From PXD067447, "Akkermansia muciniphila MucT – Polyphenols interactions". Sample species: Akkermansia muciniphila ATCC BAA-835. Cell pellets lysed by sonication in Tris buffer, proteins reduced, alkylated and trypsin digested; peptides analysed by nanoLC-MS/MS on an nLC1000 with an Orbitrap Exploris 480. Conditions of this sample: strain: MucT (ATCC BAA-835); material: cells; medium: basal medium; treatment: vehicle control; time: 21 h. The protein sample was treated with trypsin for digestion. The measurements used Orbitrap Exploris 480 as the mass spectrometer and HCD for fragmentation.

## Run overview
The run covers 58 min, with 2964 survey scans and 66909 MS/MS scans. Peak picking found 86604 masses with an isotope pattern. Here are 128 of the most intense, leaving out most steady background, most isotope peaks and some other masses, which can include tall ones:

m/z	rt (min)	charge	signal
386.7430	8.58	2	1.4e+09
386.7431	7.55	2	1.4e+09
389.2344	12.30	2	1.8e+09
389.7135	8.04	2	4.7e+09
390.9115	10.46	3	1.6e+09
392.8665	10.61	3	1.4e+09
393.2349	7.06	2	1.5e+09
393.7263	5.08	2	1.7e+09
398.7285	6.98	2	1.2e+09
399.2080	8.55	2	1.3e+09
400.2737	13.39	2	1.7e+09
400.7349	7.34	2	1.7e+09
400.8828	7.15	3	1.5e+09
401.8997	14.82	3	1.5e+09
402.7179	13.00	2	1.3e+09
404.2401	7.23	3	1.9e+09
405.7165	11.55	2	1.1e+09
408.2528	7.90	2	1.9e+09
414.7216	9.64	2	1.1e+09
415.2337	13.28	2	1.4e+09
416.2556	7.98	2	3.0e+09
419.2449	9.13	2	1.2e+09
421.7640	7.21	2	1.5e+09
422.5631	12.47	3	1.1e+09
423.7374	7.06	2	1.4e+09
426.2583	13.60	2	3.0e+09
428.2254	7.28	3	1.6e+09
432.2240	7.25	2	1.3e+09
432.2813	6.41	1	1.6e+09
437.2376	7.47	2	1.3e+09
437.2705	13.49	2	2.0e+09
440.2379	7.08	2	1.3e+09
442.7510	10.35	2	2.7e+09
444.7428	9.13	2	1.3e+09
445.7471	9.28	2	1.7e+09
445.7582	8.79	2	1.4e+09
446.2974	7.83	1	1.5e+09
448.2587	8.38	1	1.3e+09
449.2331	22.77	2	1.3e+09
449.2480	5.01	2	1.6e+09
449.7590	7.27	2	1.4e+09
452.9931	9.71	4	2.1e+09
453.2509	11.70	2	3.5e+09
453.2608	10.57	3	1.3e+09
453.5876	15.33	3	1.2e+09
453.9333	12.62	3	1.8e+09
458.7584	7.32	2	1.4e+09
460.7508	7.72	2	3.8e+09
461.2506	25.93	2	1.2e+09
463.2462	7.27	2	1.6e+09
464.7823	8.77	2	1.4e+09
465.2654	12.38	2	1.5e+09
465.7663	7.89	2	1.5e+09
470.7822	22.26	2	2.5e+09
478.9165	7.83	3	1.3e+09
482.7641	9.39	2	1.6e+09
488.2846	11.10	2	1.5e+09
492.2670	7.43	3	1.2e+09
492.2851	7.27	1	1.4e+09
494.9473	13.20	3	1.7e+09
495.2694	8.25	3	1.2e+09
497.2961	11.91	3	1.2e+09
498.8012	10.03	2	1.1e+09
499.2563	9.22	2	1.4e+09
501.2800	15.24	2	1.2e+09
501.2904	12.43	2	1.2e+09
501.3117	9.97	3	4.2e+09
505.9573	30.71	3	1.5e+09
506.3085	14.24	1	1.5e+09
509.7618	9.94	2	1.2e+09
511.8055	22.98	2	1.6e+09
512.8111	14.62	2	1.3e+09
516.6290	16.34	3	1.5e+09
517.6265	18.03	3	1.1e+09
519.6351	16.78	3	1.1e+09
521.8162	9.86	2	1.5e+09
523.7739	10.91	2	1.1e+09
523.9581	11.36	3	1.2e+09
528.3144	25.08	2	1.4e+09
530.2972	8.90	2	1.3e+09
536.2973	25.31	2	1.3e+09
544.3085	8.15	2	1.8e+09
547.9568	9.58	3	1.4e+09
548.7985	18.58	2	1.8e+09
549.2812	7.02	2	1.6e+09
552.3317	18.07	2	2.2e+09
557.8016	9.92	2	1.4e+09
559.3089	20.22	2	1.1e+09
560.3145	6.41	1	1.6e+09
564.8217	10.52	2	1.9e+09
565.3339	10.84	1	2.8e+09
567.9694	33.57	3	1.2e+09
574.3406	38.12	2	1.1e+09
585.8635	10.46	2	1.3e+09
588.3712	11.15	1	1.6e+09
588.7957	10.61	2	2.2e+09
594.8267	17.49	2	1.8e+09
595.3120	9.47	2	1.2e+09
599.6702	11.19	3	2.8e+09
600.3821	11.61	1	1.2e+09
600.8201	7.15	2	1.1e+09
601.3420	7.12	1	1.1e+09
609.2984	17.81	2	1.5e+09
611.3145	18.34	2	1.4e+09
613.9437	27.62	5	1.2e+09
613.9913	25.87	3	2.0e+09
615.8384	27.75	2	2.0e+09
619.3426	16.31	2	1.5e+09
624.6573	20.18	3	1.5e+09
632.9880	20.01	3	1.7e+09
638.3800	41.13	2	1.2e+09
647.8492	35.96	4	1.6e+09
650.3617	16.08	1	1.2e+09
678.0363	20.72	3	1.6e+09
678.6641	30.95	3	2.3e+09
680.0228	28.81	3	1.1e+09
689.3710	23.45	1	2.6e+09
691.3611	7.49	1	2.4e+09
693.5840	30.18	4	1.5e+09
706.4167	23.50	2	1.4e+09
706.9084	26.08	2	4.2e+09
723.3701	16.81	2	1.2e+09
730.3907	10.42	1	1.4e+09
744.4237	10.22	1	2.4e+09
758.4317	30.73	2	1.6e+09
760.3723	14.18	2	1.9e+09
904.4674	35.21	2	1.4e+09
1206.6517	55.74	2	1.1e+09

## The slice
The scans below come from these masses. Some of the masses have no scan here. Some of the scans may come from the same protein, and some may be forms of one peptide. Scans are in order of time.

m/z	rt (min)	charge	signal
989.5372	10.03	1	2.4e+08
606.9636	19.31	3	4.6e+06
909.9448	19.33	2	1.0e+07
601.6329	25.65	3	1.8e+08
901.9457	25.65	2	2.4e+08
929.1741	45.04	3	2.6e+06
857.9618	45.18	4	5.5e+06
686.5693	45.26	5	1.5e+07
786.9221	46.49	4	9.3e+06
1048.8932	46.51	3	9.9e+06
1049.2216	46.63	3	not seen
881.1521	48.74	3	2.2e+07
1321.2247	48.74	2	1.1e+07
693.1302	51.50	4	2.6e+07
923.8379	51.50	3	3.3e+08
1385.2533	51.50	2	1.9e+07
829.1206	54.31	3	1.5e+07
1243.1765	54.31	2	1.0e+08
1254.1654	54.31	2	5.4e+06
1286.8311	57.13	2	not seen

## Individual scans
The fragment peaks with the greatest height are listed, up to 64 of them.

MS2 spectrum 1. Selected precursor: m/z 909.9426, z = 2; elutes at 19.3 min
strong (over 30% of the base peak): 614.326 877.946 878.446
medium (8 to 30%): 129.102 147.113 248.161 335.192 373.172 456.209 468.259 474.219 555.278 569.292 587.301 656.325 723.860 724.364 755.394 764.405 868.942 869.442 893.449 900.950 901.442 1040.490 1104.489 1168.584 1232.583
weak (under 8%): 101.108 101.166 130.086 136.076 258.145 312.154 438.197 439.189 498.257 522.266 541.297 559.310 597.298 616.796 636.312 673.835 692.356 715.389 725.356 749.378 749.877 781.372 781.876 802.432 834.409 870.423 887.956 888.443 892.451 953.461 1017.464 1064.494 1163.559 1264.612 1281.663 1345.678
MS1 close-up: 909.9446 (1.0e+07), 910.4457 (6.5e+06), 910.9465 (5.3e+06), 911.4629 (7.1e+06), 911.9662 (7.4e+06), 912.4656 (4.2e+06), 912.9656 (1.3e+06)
Leading candidate: SGIDTIKSM(ox)DVTGYSTK (0.99)
Source protein: 3-oxoacyl-[acyl-carrier-protein] synthase 2 (Amuc_1327, B2UKM8)
Ions assigned: 101.108 (imm K); 129.102 (y1-H2O); 130.086 (y1-NH3); 136.076 (imm Y); 147.113 (y1); 248.161 (y2); 258.145 (b3); 335.192 (y3); 373.172 (b4); 456.209 (b5-H2O); 474.219 (b5); 498.257 (y4); 555.278 (y5); 559.310 (a6); 569.292 (b6-H2O); 587.301 (b6); 616.796 (y11^2); 656.325 (y6); 723.860 (y13^2); 724.364 (y13^2 isotope); 749.378 (y14-CH4SO^2); 749.877 (y14-CH4SO^2 isotope); 755.394 (y7); 781.372 (y14^2); 781.876 (y14^2 isotope); 802.432 (b8); 870.423 (y8); 877.946 (p-CH4SO^2); 878.446 (p-CH4SO^2 isotope); 953.461 (y9-CH4SO); 1017.464 (y9); 1040.490 (y10-CH4SO); 1064.494 (b10); 1104.489 (y10); 1163.559 (b11); 1168.584 (y11-CH4SO); 1232.583 (y11); 1264.612 (b12); 1281.663 (y12-CH4SO); 1345.678 (y12)

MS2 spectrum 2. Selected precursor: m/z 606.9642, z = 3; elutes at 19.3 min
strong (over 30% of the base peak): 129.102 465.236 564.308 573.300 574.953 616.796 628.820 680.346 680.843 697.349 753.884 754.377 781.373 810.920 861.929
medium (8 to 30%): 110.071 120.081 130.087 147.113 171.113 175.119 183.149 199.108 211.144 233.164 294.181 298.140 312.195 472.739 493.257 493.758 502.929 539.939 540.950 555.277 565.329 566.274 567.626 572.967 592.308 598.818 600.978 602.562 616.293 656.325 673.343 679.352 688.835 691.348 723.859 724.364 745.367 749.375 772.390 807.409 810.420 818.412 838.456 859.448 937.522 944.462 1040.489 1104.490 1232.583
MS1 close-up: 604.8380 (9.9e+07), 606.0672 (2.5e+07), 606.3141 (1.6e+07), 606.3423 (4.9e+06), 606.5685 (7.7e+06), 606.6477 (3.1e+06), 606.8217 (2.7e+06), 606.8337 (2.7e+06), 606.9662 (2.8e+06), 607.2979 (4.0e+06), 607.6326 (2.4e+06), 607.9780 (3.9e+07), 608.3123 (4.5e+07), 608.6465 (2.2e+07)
Same neutral mass as scan 1, at another charge and at about the same time. Shared peaks include scan 1's y1, y5, y6, y10, y11, y11^2, y13^2 and y14^2.
Leading candidate: SGIDTIKSM(ox)DVTGYSTK (0.90)
Source protein: 3-oxoacyl-[acyl-carrier-protein] synthase 2 (Amuc_1327, B2UKM8)
Ions assigned: 129.102 (y1-H2O); 130.087 (y1-NH3); 147.113 (y1); 555.277 (y5); 616.796 (y11^2); 656.325 (y6); 673.343 (y12^2); 723.859 (y13^2); 724.364 (y13^2 isotope); 749.375 (y14-CH4SO^2); 781.373 (y14^2); 1040.489 (y10-CH4SO); 1104.490 (y10); 1232.583 (y11)

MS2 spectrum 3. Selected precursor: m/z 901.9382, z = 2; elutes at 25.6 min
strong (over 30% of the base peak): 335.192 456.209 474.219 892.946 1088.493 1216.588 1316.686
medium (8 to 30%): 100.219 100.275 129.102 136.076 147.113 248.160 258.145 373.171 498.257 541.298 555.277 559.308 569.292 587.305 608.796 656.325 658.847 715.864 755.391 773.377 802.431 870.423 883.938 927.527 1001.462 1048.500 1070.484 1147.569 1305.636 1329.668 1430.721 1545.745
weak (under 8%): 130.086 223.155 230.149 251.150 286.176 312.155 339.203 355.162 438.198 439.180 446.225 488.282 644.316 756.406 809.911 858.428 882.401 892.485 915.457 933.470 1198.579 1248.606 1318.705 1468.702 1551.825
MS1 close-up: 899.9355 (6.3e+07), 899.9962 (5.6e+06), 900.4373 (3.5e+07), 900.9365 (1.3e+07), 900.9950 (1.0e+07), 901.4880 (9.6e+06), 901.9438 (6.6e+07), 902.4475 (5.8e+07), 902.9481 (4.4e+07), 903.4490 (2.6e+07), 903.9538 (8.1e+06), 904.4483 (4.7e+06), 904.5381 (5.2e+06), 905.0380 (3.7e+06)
Compared with scan 1, this peptide measures about 16.01 Da lighter. The peaks in common include that scan's y1, y2, y3, y4, y5, y6, y7 and y8. Shifted by that mass: that scan's b10 to 1048.500, b11 to 1147.569, b12 to 1248.606, y9 to 1001.462, y10 to 1088.493.
Leading candidate: SGIDTIKSMDVTGYSTK (0.90)
Source protein: 3-oxoacyl-[acyl-carrier-protein] synthase 2 (Amuc_1327, B2UKM8)
Ions assigned: 129.102 (y1-H2O); 130.086 (y1-NH3); 136.076 (imm Y); 147.113 (y1); 230.149 (a3); 248.160 (y2); 258.145 (b3); 335.192 (y3); 355.162 (b4-H2O); 373.171 (b4); 446.225 (a5); 456.209 (b5-H2O); 474.219 (b5); 498.257 (y4); 555.277 (y5); 559.308 (a6); 569.292 (b6-H2O); 587.305 (b6); 608.796 (y11^2); 644.316 (b13-H2O^2); 656.325 (y6); 715.864 (y13^2); 755.391 (y7); 773.377 (y14^2); 802.431 (b8); 858.428 (y16^2); 870.423 (y8); 892.946 (p-H2O^2); 915.457 (b9-H2O); 933.470 (b9); 1001.462 (y9); 1048.500 (b10); 1070.484 (y10-H2O); 1088.493 (y10); 1147.569 (b11); 1198.579 (y11-H2O); 1216.588 (y11); 1248.606 (b12); 1305.636 (b13); 1329.668 (y12); 1430.721 (y13); 1468.702 (b14); 1545.745 (y14)

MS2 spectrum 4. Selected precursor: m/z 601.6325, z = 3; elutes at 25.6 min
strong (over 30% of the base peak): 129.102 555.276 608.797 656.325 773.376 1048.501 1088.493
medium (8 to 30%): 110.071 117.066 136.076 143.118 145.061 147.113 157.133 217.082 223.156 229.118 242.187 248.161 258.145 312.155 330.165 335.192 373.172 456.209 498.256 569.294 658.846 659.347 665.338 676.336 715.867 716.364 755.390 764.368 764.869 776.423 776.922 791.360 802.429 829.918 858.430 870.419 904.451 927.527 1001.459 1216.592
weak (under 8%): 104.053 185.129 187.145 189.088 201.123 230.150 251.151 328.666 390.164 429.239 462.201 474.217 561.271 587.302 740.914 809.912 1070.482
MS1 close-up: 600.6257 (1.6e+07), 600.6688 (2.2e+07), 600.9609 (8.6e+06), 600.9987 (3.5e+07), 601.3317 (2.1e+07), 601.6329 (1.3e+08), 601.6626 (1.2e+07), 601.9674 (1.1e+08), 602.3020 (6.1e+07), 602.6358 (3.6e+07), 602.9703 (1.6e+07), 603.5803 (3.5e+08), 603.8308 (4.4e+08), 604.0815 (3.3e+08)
Same neutral mass as scan 3, in a different charge state and at about the same time. The peaks in common include scan 3's y8, y9, y10, y11, y11^2, y13^2, y14^2 and y16^2.
Leading candidate: SGIDTIKSMDVTGYSTK (0.99)
Source protein: 3-oxoacyl-[acyl-carrier-protein] synthase 2 (Amuc_1327, B2UKM8)
Ions assigned: 104.053 (imm M); 117.066 (a2); 129.102 (y1-H2O); 136.076 (imm Y); 145.061 (b2); 147.113 (y1); 189.088 (int. ST); 201.123 (int. VT); 217.082 (int. DT); 229.118 (int. ID); 230.150 (a3); 242.187 (int. IK); 248.161 (y2); 258.145 (b3); 312.155 (int. IDT-H2O); 328.666 (y6^2); 330.165 (int. IDT); 335.192 (y3); 373.172 (b4); 456.209 (b5-H2O); 462.201 (int. KSMD); 474.217 (b5); 498.256 (y4); 555.276 (y5); 569.294 (b6-H2O); 587.302 (b6); 608.797 (y11^2); 656.325 (y6); 665.338 (y12^2); 715.867 (y13^2); 716.364 (y13^2 isotope); 755.390 (y7); 764.368 (y14-H2O^2); 764.869 (y14-NH3^2); 773.376 (y14^2); 802.429 (b8); 829.918 (y15^2); 858.430 (y16^2); 870.419 (y8); 1001.459 (y9); 1048.501 (b10); 1070.482 (y10-H2O); 1088.493 (y10); 1216.592 (y11)

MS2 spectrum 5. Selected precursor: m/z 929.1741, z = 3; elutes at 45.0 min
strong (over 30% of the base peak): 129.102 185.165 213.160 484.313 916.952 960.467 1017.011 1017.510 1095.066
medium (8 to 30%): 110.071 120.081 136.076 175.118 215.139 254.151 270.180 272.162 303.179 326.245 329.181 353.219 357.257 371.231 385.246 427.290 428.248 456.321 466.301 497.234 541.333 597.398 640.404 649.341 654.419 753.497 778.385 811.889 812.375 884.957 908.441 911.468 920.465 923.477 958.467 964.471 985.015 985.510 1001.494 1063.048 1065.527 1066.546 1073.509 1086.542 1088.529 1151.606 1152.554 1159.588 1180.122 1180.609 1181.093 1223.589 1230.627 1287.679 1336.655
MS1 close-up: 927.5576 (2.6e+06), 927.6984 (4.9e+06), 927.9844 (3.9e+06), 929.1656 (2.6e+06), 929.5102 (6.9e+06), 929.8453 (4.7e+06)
Leading candidate: IVITGIGVISPLGNDLASTWEAM(ox)KAGR (0.99)
Source protein: 3-oxoacyl-[acyl-carrier-protein] synthase 2 (Amuc_1327, B2UKM8)
Ions assigned: 175.118 (y1); 185.165 (a2); 213.160 (b2); 215.139 (int. IT); 254.151 (int. ITG-H2O); 270.180 (int. IGV); 272.162 (int. ITG); 303.179 (y3); 326.245 (b3); 329.181 (int. TGIG); 371.231 (int. VITG); 385.246 (int. ITGI); 427.290 (b4); 456.321 (a5); 466.301 (b5-H2O); 484.313 (b5); 497.234 (int. PLGND); 597.398 (b6); 649.341 (y6); 654.419 (b7); 753.497 (b8); 778.385 (y7); 811.889 (y15^2); 884.957 (y17-CH4SO^2); 908.441 (y17-NH3^2); 916.952 (y17^2); 923.477 (p-NH3^3); 960.467 (y18^2); 964.471 (y8); 985.015 (y19-CH4SO^2); 985.510 (y19-CH4SO^2 isotope); 1017.011 (y19^2); 1017.510 (y19^2 isotope); 1065.527 (y9); 1066.546 (y20^2); 1086.542 (y21-NH3^2); 1095.066 (y21^2); 1151.606 (y22^2); 1152.554 (y10); 1159.588 (y11-CH4SO); 1180.122 (y23^2); 1223.589 (y11); 1230.627 (y24^2); 1336.655 (y12)

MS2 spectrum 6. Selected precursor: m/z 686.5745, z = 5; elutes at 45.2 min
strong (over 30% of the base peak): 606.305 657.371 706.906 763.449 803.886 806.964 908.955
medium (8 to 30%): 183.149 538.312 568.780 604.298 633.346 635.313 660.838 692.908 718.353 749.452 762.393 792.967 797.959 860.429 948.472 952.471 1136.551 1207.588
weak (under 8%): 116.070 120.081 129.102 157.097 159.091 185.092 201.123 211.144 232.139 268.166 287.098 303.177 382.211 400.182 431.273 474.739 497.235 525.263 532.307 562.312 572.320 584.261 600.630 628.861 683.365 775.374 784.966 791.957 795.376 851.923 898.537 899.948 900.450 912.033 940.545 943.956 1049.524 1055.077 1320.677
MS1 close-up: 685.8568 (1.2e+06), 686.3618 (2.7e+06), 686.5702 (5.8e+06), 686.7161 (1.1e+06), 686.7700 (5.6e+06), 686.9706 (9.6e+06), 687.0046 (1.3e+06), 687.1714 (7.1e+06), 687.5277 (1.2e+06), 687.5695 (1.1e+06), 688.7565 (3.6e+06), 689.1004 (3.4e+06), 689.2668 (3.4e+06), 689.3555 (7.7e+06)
Leading candidate: MTDRRIVITGIGVISPLGNDLASTWEAMKAGR (0.90)
Source protein: 3-oxoacyl-[acyl-carrier-protein] synthase 2 (Amuc_1327, B2UKM8)
Ions assigned: 129.102 (int. GV-CO); 157.097 (int. GV); 159.091 (imm W); 183.149 (int. PL-CO); 185.092 (int. SP); 201.123 (int. IS); 211.144 (int. PL); 232.139 (y2); 268.166 (int. PLG); 287.098 (int. GND); 303.177 (y3); 382.211 (int. PLGN); 400.182 (int. LGND); 431.273 (y4); 474.739 (y8^2); 497.235 (int. PLGND); 525.263 (y9^2); 538.312 (b15^3); 562.312 (y5); 568.780 (y10^2); 572.320 (b10^2); 604.298 (y11^2); 606.305 (y17^3); 628.861 (b11^2); 633.346 (y6); 635.313 (y18^3); 657.371 (b12^2); 660.838 (y12^2); 706.906 (b13^2); 718.353 (y13^2); 762.393 (y7); 763.449 (b14^2); 775.374 (y14^2); 795.376 (y15-NH3^2); 797.959 (b15-H2O^2); 803.886 (y15^2); 806.964 (b15^2); 851.923 (y16-NH3^2); 860.429 (y16^2); 899.948 (y17-H2O^2); 900.450 (y17-H2O^2 isotope); 908.955 (y17^2); 912.033 (b17^2); 940.545 (b18^2); 943.956 (y18-NH3^2); 948.472 (y8); 952.471 (y18^2); 1049.524 (y9); 1055.077 (b20^2); 1136.551 (y10); 1207.588 (y11); 1320.677 (y12)

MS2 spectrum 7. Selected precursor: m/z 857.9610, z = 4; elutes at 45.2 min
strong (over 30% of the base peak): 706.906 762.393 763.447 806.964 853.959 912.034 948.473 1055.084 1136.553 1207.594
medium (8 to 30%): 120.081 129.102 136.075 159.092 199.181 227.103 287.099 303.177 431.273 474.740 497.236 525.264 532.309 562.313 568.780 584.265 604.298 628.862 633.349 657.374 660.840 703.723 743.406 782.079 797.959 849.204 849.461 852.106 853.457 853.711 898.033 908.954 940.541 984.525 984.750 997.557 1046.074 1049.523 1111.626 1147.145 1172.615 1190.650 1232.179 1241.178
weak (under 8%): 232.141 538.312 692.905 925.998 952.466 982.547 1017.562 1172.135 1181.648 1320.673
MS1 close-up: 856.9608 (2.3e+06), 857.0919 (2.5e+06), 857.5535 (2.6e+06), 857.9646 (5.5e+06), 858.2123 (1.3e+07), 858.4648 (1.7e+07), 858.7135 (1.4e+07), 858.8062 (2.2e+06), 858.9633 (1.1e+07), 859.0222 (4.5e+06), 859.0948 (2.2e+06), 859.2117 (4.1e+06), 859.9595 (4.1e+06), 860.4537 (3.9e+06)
Same neutral mass as scan 6, at another charge and at about the same time. Shared peaks include that scan's y10, y10^2, y11, y11^2, y12, y12^2, y17^2 and y18^2.
Leading candidate: MTDRRIVITGIGVISPLGNDLASTWEAMKAGR (0.99)
Source protein: 3-oxoacyl-[acyl-carrier-protein] synthase 2 (Amuc_1327, B2UKM8)
Ions assigned: 159.092 (imm W); 232.141 (y2); 287.099 (int. GND); 303.177 (y3); 431.273 (y4); 474.740 (y8^2); 497.236 (int. PLGND); 525.264 (y9^2); 538.312 (b15^3); 562.313 (y5); 568.780 (y10^2); 604.298 (y11^2); 628.862 (b11^2); 633.349 (y6); 657.374 (b12^2); 660.840 (y12^2); 703.723 (b20^3); 706.906 (b13^2); 762.393 (y7); 763.447 (b14^2); 797.959 (b15-H2O^2); 806.964 (b15^2); 853.457 (p-H2O^4); 853.711 (p-NH3^4); 853.959 (p-NH3^4 isotope); 908.954 (y17^2); 912.034 (b17^2); 940.541 (b18^2); 948.473 (y8); 952.466 (y18^2); 997.557 (b19^2); 1046.074 (b20-H2O^2); 1049.523 (y9); 1055.084 (b20^2); 1111.626 (b21^2); 1136.553 (y10); 1147.145 (b22^2); 1181.648 (b23-H2O^2); 1190.650 (b23^2); 1207.594 (y11); 1232.179 (b24-H2O^2); 1241.178 (b24^2); 1320.673 (y12)

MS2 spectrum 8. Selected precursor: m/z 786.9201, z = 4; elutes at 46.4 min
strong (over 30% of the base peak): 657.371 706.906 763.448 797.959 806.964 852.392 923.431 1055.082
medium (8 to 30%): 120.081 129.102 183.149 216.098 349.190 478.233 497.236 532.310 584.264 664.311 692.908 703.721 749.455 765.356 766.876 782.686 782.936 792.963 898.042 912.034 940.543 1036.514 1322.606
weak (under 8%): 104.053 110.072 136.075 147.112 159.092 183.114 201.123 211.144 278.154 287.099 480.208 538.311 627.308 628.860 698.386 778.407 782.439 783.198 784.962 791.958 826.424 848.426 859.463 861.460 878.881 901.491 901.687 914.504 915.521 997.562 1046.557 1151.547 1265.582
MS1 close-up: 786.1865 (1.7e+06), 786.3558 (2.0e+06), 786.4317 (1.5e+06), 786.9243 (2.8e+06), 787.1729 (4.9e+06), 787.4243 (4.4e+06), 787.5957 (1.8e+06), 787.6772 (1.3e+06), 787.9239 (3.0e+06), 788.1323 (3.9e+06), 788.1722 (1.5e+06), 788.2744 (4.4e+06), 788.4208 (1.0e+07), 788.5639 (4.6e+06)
Relative to scan 7, the neutral mass is about 284.16 Da lighter. Recurring here: scan 7's b14^2, b15^2, b15^3, b17^2, b18^2, b19^2, b20^2 and b20^3. Shifted by that mass: scan 7's y4 to 147.112 (y1 here), y5 to 278.154 (y2 here), y6 to 349.190 (y3 here), y7 to 478.233 (y4 here), y8 to 664.311 (y5 here).
Leading candidate: MTDRRIVITGIGVISPLGNDLASTWEAMK (0.99)
Source protein: 3-oxoacyl-[acyl-carrier-protein] synthase 2 (Amuc_1327, B2UKM8)
Ions assigned: 104.053 (imm M); 129.102 (y1-H2O); 147.112 (y1); 159.092 (imm W); 183.114 (int. IS-H2O); 183.149 (int. PL-CO); 201.123 (int. IS); 211.144 (int. PL); 278.154 (y2); 287.099 (int. GND); 349.190 (y3); 478.233 (y4); 497.236 (int. PLGND); 538.311 (b15^3); 628.860 (b11^2); 657.371 (b12^2); 664.311 (y5); 698.386 (b13-NH3^2); 703.721 (b20^3); 706.906 (b13^2); 763.448 (b14^2); 765.356 (y6); 766.876 (y14^2); 797.959 (b15-H2O^2); 806.964 (b15^2); 852.392 (y7); 912.034 (b17^2); 923.431 (y8); 940.543 (b18^2); 997.562 (b19^2); 1036.514 (y9); 1046.557 (b20-NH3^2); 1055.082 (b20^2); 1151.547 (y10); 1265.582 (y11); 1322.606 (y12)

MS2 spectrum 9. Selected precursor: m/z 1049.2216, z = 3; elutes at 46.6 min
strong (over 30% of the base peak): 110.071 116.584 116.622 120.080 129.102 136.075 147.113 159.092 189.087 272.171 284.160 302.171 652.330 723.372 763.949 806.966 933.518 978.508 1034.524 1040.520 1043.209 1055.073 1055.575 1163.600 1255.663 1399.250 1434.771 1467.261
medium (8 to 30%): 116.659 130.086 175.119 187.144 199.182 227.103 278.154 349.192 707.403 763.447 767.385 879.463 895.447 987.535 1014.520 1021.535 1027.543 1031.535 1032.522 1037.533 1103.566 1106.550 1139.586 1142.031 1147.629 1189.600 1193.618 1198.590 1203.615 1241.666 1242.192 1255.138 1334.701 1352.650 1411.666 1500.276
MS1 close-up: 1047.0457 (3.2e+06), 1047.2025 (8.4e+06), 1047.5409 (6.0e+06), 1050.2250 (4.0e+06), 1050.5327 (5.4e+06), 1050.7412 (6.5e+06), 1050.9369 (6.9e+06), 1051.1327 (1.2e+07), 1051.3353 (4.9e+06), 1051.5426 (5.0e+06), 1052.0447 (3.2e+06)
Compared with scan 8, this peptide measures about 0.99 Da heavier. The peaks in common include scan 8's b14^2, b15^2, y1, y2 and y3. Moved by the same mass, divided by the ion's charge: that scan's b20^2 to 1055.575.
Leading candidate: MTDRRIVITGIGVISPLGN(deam)DLASTWEAMK (0.75)
Source protein: 3-oxoacyl-[acyl-carrier-protein] synthase 2 (Amuc_1327, B2UKM8), if the peptide is right
Ions assigned: 129.102 (y1-H2O); 130.086 (y1-NH3); 147.113 (y1); 159.092 (imm W); 278.154 (y2); 349.192 (y3); 763.447 (b14^2); 763.949 (b14^2 isotope); 806.966 (b15^2); 933.518 (y26^3); 1021.535 (y20-H2O^2); 1043.209 (p-H2O^3); 1055.575 (b20^2); 1147.629 (b22^2); 1241.666 (b24^2); 1334.701 (b25^2); 1399.250 (b26^2); 1434.771 (b27^2); 1500.276 (b28^2)

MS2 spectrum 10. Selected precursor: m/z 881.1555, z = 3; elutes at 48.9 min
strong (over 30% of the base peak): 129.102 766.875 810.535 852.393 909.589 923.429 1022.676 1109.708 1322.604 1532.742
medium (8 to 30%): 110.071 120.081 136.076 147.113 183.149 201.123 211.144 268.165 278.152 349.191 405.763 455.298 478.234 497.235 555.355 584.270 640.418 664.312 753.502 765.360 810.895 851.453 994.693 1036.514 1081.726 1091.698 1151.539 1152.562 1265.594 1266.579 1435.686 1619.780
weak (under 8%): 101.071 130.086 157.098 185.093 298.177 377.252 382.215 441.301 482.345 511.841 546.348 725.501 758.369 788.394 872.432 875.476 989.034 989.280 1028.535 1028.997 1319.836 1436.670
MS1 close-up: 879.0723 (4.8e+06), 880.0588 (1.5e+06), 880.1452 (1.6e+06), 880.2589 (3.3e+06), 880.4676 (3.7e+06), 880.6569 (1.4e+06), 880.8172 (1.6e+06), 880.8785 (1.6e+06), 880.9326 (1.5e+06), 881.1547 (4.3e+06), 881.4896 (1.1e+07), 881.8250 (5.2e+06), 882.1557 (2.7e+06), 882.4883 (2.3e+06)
Relative to scan 8, this peptide measures about 503.21 Da lighter. The peaks in common include that scan's y6, y7, y8, y9, y10, y11, y12 and y14^2. Shifted by that mass, divided by the ion's charge: scan 8's b11^2 to 377.252 (b7^2 here), b12^2 to 405.763 (b8^2 here), b13^2 to 455.298 (b9^2 here), b14^2 to 511.841 (b10^2 here), b15^2 to 555.355 (b11^2 here).
Leading candidate: RIVITGIGVISPLGNDLASTWEAMK (0.99)
Source protein: 3-oxoacyl-[acyl-carrier-protein] synthase 2 (Amuc_1327, B2UKM8)
Ions assigned: 129.102 (y1-H2O); 130.086 (y1-NH3); 147.113 (y1); 157.098 (int. GV); 183.149 (int. PL-CO); 185.093 (int. SP); 201.123 (int. IS); 211.144 (int. PL); 268.165 (int. PLG); 278.152 (y2); 298.177 (int. ISP); 349.191 (y3); 377.252 (b7^2); 405.763 (b8^2); 455.298 (b9^2); 478.234 (y4); 482.345 (b4); 497.235 (int. PLGND); 511.841 (b10^2); 546.348 (b11-H2O^2); 555.355 (b11^2); 640.418 (b6); 664.312 (y5); 725.501 (a7); 753.502 (b7); 758.369 (y14-NH3^2); 765.360 (y6); 766.875 (y14^2); 852.393 (y7); 875.476 (p-NH3^3); 909.589 (b9); 923.429 (y8); 1022.676 (b10); 1036.514 (y9); 1091.698 (b11-H2O); 1109.708 (b11); 1151.539 (y10); 1265.594 (y11); 1319.836 (b13); 1322.604 (y12); 1435.686 (y13); 1532.742 (y14); 1619.780 (y15)

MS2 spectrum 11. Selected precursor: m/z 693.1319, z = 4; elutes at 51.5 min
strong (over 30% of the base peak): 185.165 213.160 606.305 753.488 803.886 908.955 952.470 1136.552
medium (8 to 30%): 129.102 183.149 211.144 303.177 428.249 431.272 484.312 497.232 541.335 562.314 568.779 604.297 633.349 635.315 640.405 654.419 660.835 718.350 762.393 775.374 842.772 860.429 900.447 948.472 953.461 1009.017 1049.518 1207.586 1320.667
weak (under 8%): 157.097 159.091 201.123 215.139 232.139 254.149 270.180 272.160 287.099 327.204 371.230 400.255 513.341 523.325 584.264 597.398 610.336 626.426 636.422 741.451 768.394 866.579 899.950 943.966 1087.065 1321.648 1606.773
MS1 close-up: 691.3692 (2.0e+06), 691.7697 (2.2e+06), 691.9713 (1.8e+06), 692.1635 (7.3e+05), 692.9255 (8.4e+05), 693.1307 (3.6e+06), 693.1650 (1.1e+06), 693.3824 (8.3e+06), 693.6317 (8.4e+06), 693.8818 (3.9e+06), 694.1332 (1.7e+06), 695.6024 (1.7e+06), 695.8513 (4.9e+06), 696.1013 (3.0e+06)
Compared with scan 5, the neutral mass is about 16.00 Da lighter. Recurring here: scan 5's b2, b5, b6, b7, b8 and y3. Moved by the same mass: that scan's y6 to 633.349, y7 to 762.393, y8 to 948.472, y9 to 1049.518, y10 to 1136.552.
Leading candidate: IVITGIGVISPLGNDLASTWEAMKAGR (0.99)
Source protein: 3-oxoacyl-[acyl-carrier-protein] synthase 2 (Amuc_1327, B2UKM8)
Ions assigned: 129.102 (int. GV-CO); 157.097 (int. GV); 159.091 (imm W); 183.149 (int. PL-CO); 185.165 (a2); 201.123 (int. IS); 211.144 (int. PL); 213.160 (b2); 215.139 (int. IT); 232.139 (y2); 254.149 (int. ITG-H2O); 270.180 (int. IGV); 272.160 (int. ITG); 287.099 (int. GND); 303.177 (y3); 327.204 (int. GIGV); 371.230 (int. VITG); 431.272 (y4); 484.312 (b5); 497.232 (int. PLGND); 562.314 (y5); 568.779 (y10^2); 597.398 (b6); 604.297 (y11^2); 606.305 (y17^3); 626.426 (a7); 633.349 (y6); 635.315 (y18^3); 654.419 (b7); 660.835 (y12^2); 718.350 (y13^2); 753.488 (b8); 762.393 (y7); 775.374 (y14^2); 803.886 (y15^2); 860.429 (y16^2); 866.579 (b9); 899.950 (y17-H2O^2); 900.447 (y17-NH3^2); 908.955 (y17^2); 943.966 (y18-NH3^2); 948.472 (y8); 952.470 (y18^2); 1009.017 (y19^2); 1049.518 (y9); 1087.065 (y21^2); 1136.552 (y10); 1207.586 (y11); 1320.667 (y12); 1606.773 (y15)

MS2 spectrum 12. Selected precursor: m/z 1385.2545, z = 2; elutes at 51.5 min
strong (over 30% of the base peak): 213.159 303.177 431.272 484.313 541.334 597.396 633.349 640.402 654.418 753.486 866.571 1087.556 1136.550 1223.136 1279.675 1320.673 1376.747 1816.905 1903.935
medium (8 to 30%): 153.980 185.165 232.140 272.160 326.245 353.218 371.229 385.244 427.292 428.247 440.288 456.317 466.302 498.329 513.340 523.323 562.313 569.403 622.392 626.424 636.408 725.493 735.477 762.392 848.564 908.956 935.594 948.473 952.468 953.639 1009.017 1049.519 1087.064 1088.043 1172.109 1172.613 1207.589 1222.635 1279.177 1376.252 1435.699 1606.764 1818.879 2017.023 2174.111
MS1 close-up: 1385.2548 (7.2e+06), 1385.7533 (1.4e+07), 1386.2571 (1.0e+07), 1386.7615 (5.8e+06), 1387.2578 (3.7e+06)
Same neutral mass as scan 11, in a different charge state and at about the same time. The peaks in common include that scan's y10, y11, y12, y15, y17^2, y18^2, y19^2 and y21^2.
Leading candidate: IVITGIGVISPLGNDLASTWEAMKAGR (0.99)
Source protein: 3-oxoacyl-[acyl-carrier-protein] synthase 2 (Amuc_1327, B2UKM8)
Ions assigned: 185.165 (a2); 213.159 (b2); 232.140 (y2); 272.160 (int. ITG); 303.177 (y3); 326.245 (b3); 371.229 (int. VITG); 385.244 (int. ITGI); 427.292 (b4); 431.272 (y4); 456.317 (a5); 466.302 (b5-H2O); 484.313 (b5); 562.313 (y5); 569.403 (a6); 597.396 (b6); 626.424 (a7); 633.349 (y6); 636.408 (b7-H2O); 654.418 (b7); 725.493 (a8); 735.477 (b8-H2O); 753.486 (b8); 762.392 (y7); 848.564 (b9-H2O); 866.571 (b9); 908.956 (y17^2); 935.594 (b10-H2O); 948.473 (y8); 952.468 (y18^2); 1009.017 (y19^2); 1049.519 (y9); 1087.064 (y21^2); 1087.556 (y21^2 isotope); 1136.550 (y10); 1172.109 (y23^2); 1172.613 (y23^2 isotope); 1207.589 (y11); 1222.635 (y24^2); 1223.136 (y24^2 isotope); 1279.177 (y25^2); 1279.675 (y25^2 isotope); 1320.673 (y12); 1376.252 (p-H2O^2); 1376.747 (p-NH3^2); 1435.699 (y13); 1606.764 (y15); 1816.905 (y17); 1903.935 (y18); 2017.023 (y19)

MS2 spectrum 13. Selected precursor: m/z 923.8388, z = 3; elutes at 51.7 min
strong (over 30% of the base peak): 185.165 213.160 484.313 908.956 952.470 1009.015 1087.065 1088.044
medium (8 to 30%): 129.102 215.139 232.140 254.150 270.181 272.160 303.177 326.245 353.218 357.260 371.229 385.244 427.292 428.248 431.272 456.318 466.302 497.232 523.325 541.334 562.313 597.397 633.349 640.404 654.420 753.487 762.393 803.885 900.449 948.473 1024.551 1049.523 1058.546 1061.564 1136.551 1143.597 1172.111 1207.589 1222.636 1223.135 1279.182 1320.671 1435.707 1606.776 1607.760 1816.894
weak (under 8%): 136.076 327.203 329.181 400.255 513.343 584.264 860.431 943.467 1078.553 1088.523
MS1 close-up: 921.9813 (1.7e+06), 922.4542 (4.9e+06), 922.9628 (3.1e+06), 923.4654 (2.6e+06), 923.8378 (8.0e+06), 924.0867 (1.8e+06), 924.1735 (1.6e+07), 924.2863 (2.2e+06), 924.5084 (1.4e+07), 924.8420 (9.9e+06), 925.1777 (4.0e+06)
The same neutral mass as scan 12, at another charge and at about the same time. The peaks in common include scan 12's y17, y17^2, y18^2, y19^2, y21^2, y23^2, y24^2 and y25^2.
Leading candidate: IVITGIGVISPLGNDLASTWEAMKAGR (0.99)
Source protein: 3-oxoacyl-[acyl-carrier-protein] synthase 2 (Amuc_1327, B2UKM8)
Ions assigned: 185.165 (a2); 213.160 (b2); 215.139 (int. IT); 232.140 (y2); 254.150 (int. ITG-H2O); 270.181 (int. IGV); 272.160 (int. ITG); 303.177 (y3); 326.245 (b3); 327.203 (int. GIGV); 329.181 (int. TGIG); 371.229 (int. VITG); 385.244 (int. ITGI); 427.292 (b4); 431.272 (y4); 456.318 (a5); 466.302 (b5-H2O); 484.313 (b5); 497.232 (int. PLGND); 562.313 (y5); 597.397 (b6); 633.349 (y6); 654.420 (b7); 753.487 (b8); 762.393 (y7); 803.885 (y15^2); 860.431 (y16^2); 900.449 (y17-NH3^2); 908.956 (y17^2); 943.467 (y18-H2O^2); 948.473 (y8); 952.470 (y18^2); 1009.015 (y19^2); 1049.523 (y9); 1058.546 (y20^2); 1078.553 (y21-NH3^2); 1087.065 (y21^2); 1136.551 (y10); 1143.597 (y22^2); 1172.111 (y23^2); 1207.589 (y11); 1222.636 (y24^2); 1223.135 (y24^2 isotope); 1279.182 (y25^2); 1320.671 (y12); 1435.707 (y13); 1606.776 (y15); 1816.894 (y17)

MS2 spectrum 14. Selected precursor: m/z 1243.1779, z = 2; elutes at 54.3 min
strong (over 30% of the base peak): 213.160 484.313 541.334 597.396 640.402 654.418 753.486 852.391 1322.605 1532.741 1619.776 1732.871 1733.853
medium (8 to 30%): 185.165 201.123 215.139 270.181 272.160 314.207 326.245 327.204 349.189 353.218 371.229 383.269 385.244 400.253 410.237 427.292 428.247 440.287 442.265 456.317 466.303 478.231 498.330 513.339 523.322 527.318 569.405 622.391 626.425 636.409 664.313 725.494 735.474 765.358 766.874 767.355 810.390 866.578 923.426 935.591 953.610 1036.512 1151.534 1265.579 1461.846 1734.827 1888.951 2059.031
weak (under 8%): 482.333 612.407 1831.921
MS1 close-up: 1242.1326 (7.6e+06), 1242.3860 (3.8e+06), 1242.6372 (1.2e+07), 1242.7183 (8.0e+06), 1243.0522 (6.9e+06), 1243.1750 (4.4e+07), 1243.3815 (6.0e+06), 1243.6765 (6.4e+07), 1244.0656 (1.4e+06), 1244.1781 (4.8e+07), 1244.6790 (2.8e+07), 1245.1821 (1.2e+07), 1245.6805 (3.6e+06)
Against scan 10, this peptide measures about 156.10 Da lighter. The peaks in common include that scan's y8, y9, y10, y11, y12, y14, y14^2 and y15. Moved by the same mass: that scan's b4 to 326.245 (b3 here), b6 to 484.313 (b5 here), b7 to 597.396 (b6 here), b9 to 753.486 (b8 here), b10 to 866.578 (b9 here).
Leading candidate: IVITGIGVISPLGNDLASTWEAMK (0.99)
Source protein: 3-oxoacyl-[acyl-carrier-protein] synthase 2 (Amuc_1327, B2UKM8)
Ions assigned: 185.165 (a2); 201.123 (int. IS); 213.160 (b2); 215.139 (int. IT); 270.181 (int. IGV); 272.160 (int. ITG); 314.207 (int. VIT); 326.245 (b3); 327.204 (int. GIGV); 349.189 (y3); 371.229 (int. VITG); 385.244 (int. ITGI); 427.292 (b4); 456.317 (a5); 466.303 (b5-H2O); 478.231 (y4); 484.313 (b5); 569.405 (a6); 597.396 (b6); 626.425 (a7); 636.409 (b7-H2O); 654.418 (b7); 664.313 (y5); 725.494 (a8); 735.474 (b8-H2O); 753.486 (b8); 765.358 (y6); 766.874 (y14^2); 810.390 (y15^2); 852.391 (y7); 866.578 (b9); 923.426 (y8); 935.591 (b10-H2O); 953.610 (b10); 1036.512 (y9); 1151.534 (y10); 1265.579 (y11); 1322.605 (y12); 1532.741 (y14); 1619.776 (y15); 1732.871 (y16); 1831.921 (y17); 1888.951 (y18); 2059.031 (y20)

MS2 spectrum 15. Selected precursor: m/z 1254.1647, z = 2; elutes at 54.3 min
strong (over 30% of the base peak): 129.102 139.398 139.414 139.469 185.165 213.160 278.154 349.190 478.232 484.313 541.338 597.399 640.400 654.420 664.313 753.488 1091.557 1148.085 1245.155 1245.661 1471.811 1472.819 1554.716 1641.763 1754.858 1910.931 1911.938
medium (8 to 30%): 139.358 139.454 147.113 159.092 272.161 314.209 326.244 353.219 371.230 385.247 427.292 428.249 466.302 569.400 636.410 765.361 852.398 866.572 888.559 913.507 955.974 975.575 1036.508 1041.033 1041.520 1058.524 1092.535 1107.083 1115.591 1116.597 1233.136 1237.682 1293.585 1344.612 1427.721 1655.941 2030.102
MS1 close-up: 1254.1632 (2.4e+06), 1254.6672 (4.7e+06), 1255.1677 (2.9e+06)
Against scan 14, this peptide measures about 21.97 Da heavier. Recurring here: that scan's b8, b9, y3, y4, y5, y6, y7 and y9. Shifted by that mass: that scan's y14 to 1554.716, y15 to 1641.763, y16 to 1754.858, y18 to 1910.931.
Leading candidate: IVITGIGVISPLGNDLASTWEAMK with a sodium ion in place of a proton (+21.982 Da); the site is not settled (0.90)
Source protein: 3-oxoacyl-[acyl-carrier-protein] synthase 2 (Amuc_1327, B2UKM8)
Ions assigned: 129.102 (y1-H2O); 147.113 (y1); 159.092 (imm W); 185.165 (a2); 213.160 (b2); 272.161 (int. ITG); 278.154 (y2); 314.209 (int. VIT); 326.244 (b3); 349.190 (y3); 371.230 (int. VITG); 385.247 (int. ITGI); 427.292 (b4); 466.302 (b5-H2O); 478.232 (y4); 484.313 (b5); 569.400 (a6); 597.399 (b6); 636.410 (b7-H2O); 654.420 (b7); 664.313 (y5); 753.488 (b8); 765.361 (y6); 852.398 (y7); 866.572 (b9); 955.974 (y18^2); 1036.508 (y9); 1041.033 (y20^2); 1091.557 (y21^2); 1148.085 (y22^2); 1245.155 (p-H2O^2); 1245.661 (p-NH3^2); 1471.811 (b15); 1472.819 (b15 isotope); 1554.716 (y14); 1641.763 (y15); 1655.941 (b17); 1754.858 (y16); 1910.931 (y18); 1911.938 (y18 isotope); 2030.102 (b20)

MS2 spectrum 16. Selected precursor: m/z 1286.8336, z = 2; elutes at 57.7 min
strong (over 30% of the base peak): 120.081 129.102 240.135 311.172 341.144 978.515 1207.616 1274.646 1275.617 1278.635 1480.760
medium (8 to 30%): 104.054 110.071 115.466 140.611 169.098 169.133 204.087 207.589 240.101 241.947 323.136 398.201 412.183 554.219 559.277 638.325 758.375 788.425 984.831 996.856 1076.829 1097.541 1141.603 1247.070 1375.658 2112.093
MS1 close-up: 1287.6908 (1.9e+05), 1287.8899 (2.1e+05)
Leading candidate: unknown

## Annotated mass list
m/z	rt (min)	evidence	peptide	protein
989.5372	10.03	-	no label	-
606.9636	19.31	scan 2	SGIDTIKSM(ox)DVTGYSTK	3-oxoacyl-[acyl-carrier-protein] synthase 2 (B2UKM8)
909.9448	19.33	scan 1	SGIDTIKSM(ox)DVTGYSTK	3-oxoacyl-[acyl-carrier-protein] synthase 2 (B2UKM8)
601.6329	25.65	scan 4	SGIDTIKSMDVTGYSTK	3-oxoacyl-[acyl-carrier-protein] synthase 2 (B2UKM8)
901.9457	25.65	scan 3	SGIDTIKSMDVTGYSTK	3-oxoacyl-[acyl-carrier-protein] synthase 2 (B2UKM8)
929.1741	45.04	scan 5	IVITGIGVISPLGNDLASTWEAM(ox)KAGR	3-oxoacyl-[acyl-carrier-protein] synthase 2 (B2UKM8)
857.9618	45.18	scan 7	MTDRRIVITGIGVISPLGNDLASTWEAMKAGR	3-oxoacyl-[acyl-carrier-protein] synthase 2 (B2UKM8)
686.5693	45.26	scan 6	MTDRRIVITGIGVISPLGNDLASTWEAMKAGR	3-oxoacyl-[acyl-carrier-protein] synthase 2 (B2UKM8)
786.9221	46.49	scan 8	MTDRRIVITGIGVISPLGNDLASTWEAMK	3-oxoacyl-[acyl-carrier-protein] synthase 2 (B2UKM8)
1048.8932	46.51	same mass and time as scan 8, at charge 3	MTDRRIVITGIGVISPLGNDLASTWEAMK	3-oxoacyl-[acyl-carrier-protein] synthase 2 (B2UKM8)
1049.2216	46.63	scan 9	MTDRRIVITGIGVISPLGN(deam)DLASTWEAMK (uncertain)	3-oxoacyl-[acyl-carrier-protein] synthase 2 (B2UKM8), if the peptide is right
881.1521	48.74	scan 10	RIVITGIGVISPLGNDLASTWEAMK	3-oxoacyl-[acyl-carrier-protein] synthase 2 (B2UKM8)
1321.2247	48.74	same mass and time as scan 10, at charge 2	RIVITGIGVISPLGNDLASTWEAMK	3-oxoacyl-[acyl-carrier-protein] synthase 2 (B2UKM8)
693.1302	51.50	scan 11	IVITGIGVISPLGNDLASTWEAMKAGR	3-oxoacyl-[acyl-carrier-protein] synthase 2 (B2UKM8)
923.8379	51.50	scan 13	IVITGIGVISPLGNDLASTWEAMKAGR	3-oxoacyl-[acyl-carrier-protein] synthase 2 (B2UKM8)
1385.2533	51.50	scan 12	IVITGIGVISPLGNDLASTWEAMKAGR	3-oxoacyl-[acyl-carrier-protein] synthase 2 (B2UKM8)
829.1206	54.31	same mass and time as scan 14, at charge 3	IVITGIGVISPLGNDLASTWEAMK	3-oxoacyl-[acyl-carrier-protein] synthase 2 (B2UKM8)
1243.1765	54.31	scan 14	IVITGIGVISPLGNDLASTWEAMK	3-oxoacyl-[acyl-carrier-protein] synthase 2 (B2UKM8)
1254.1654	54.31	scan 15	IVITGIGVISPLGNDLASTWEAMK with a sodium ion in place of a proton (+21.982 Da) (unlocalised)	3-oxoacyl-[acyl-carrier-protein] synthase 2 (B2UKM8)
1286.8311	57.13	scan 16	no label	-

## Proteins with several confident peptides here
- Scans 1, 2, 3, 4, 5, 6, 7, 8, 10, 11, 12, 13, 14 and 15: 6 peptides of 3-oxoacyl-[acyl-carrier-protein] synthase 2 (Amuc_1327, B2UKM8). These scans cover residues 1-49 of its 415 residues. Scan 9 may belong here too.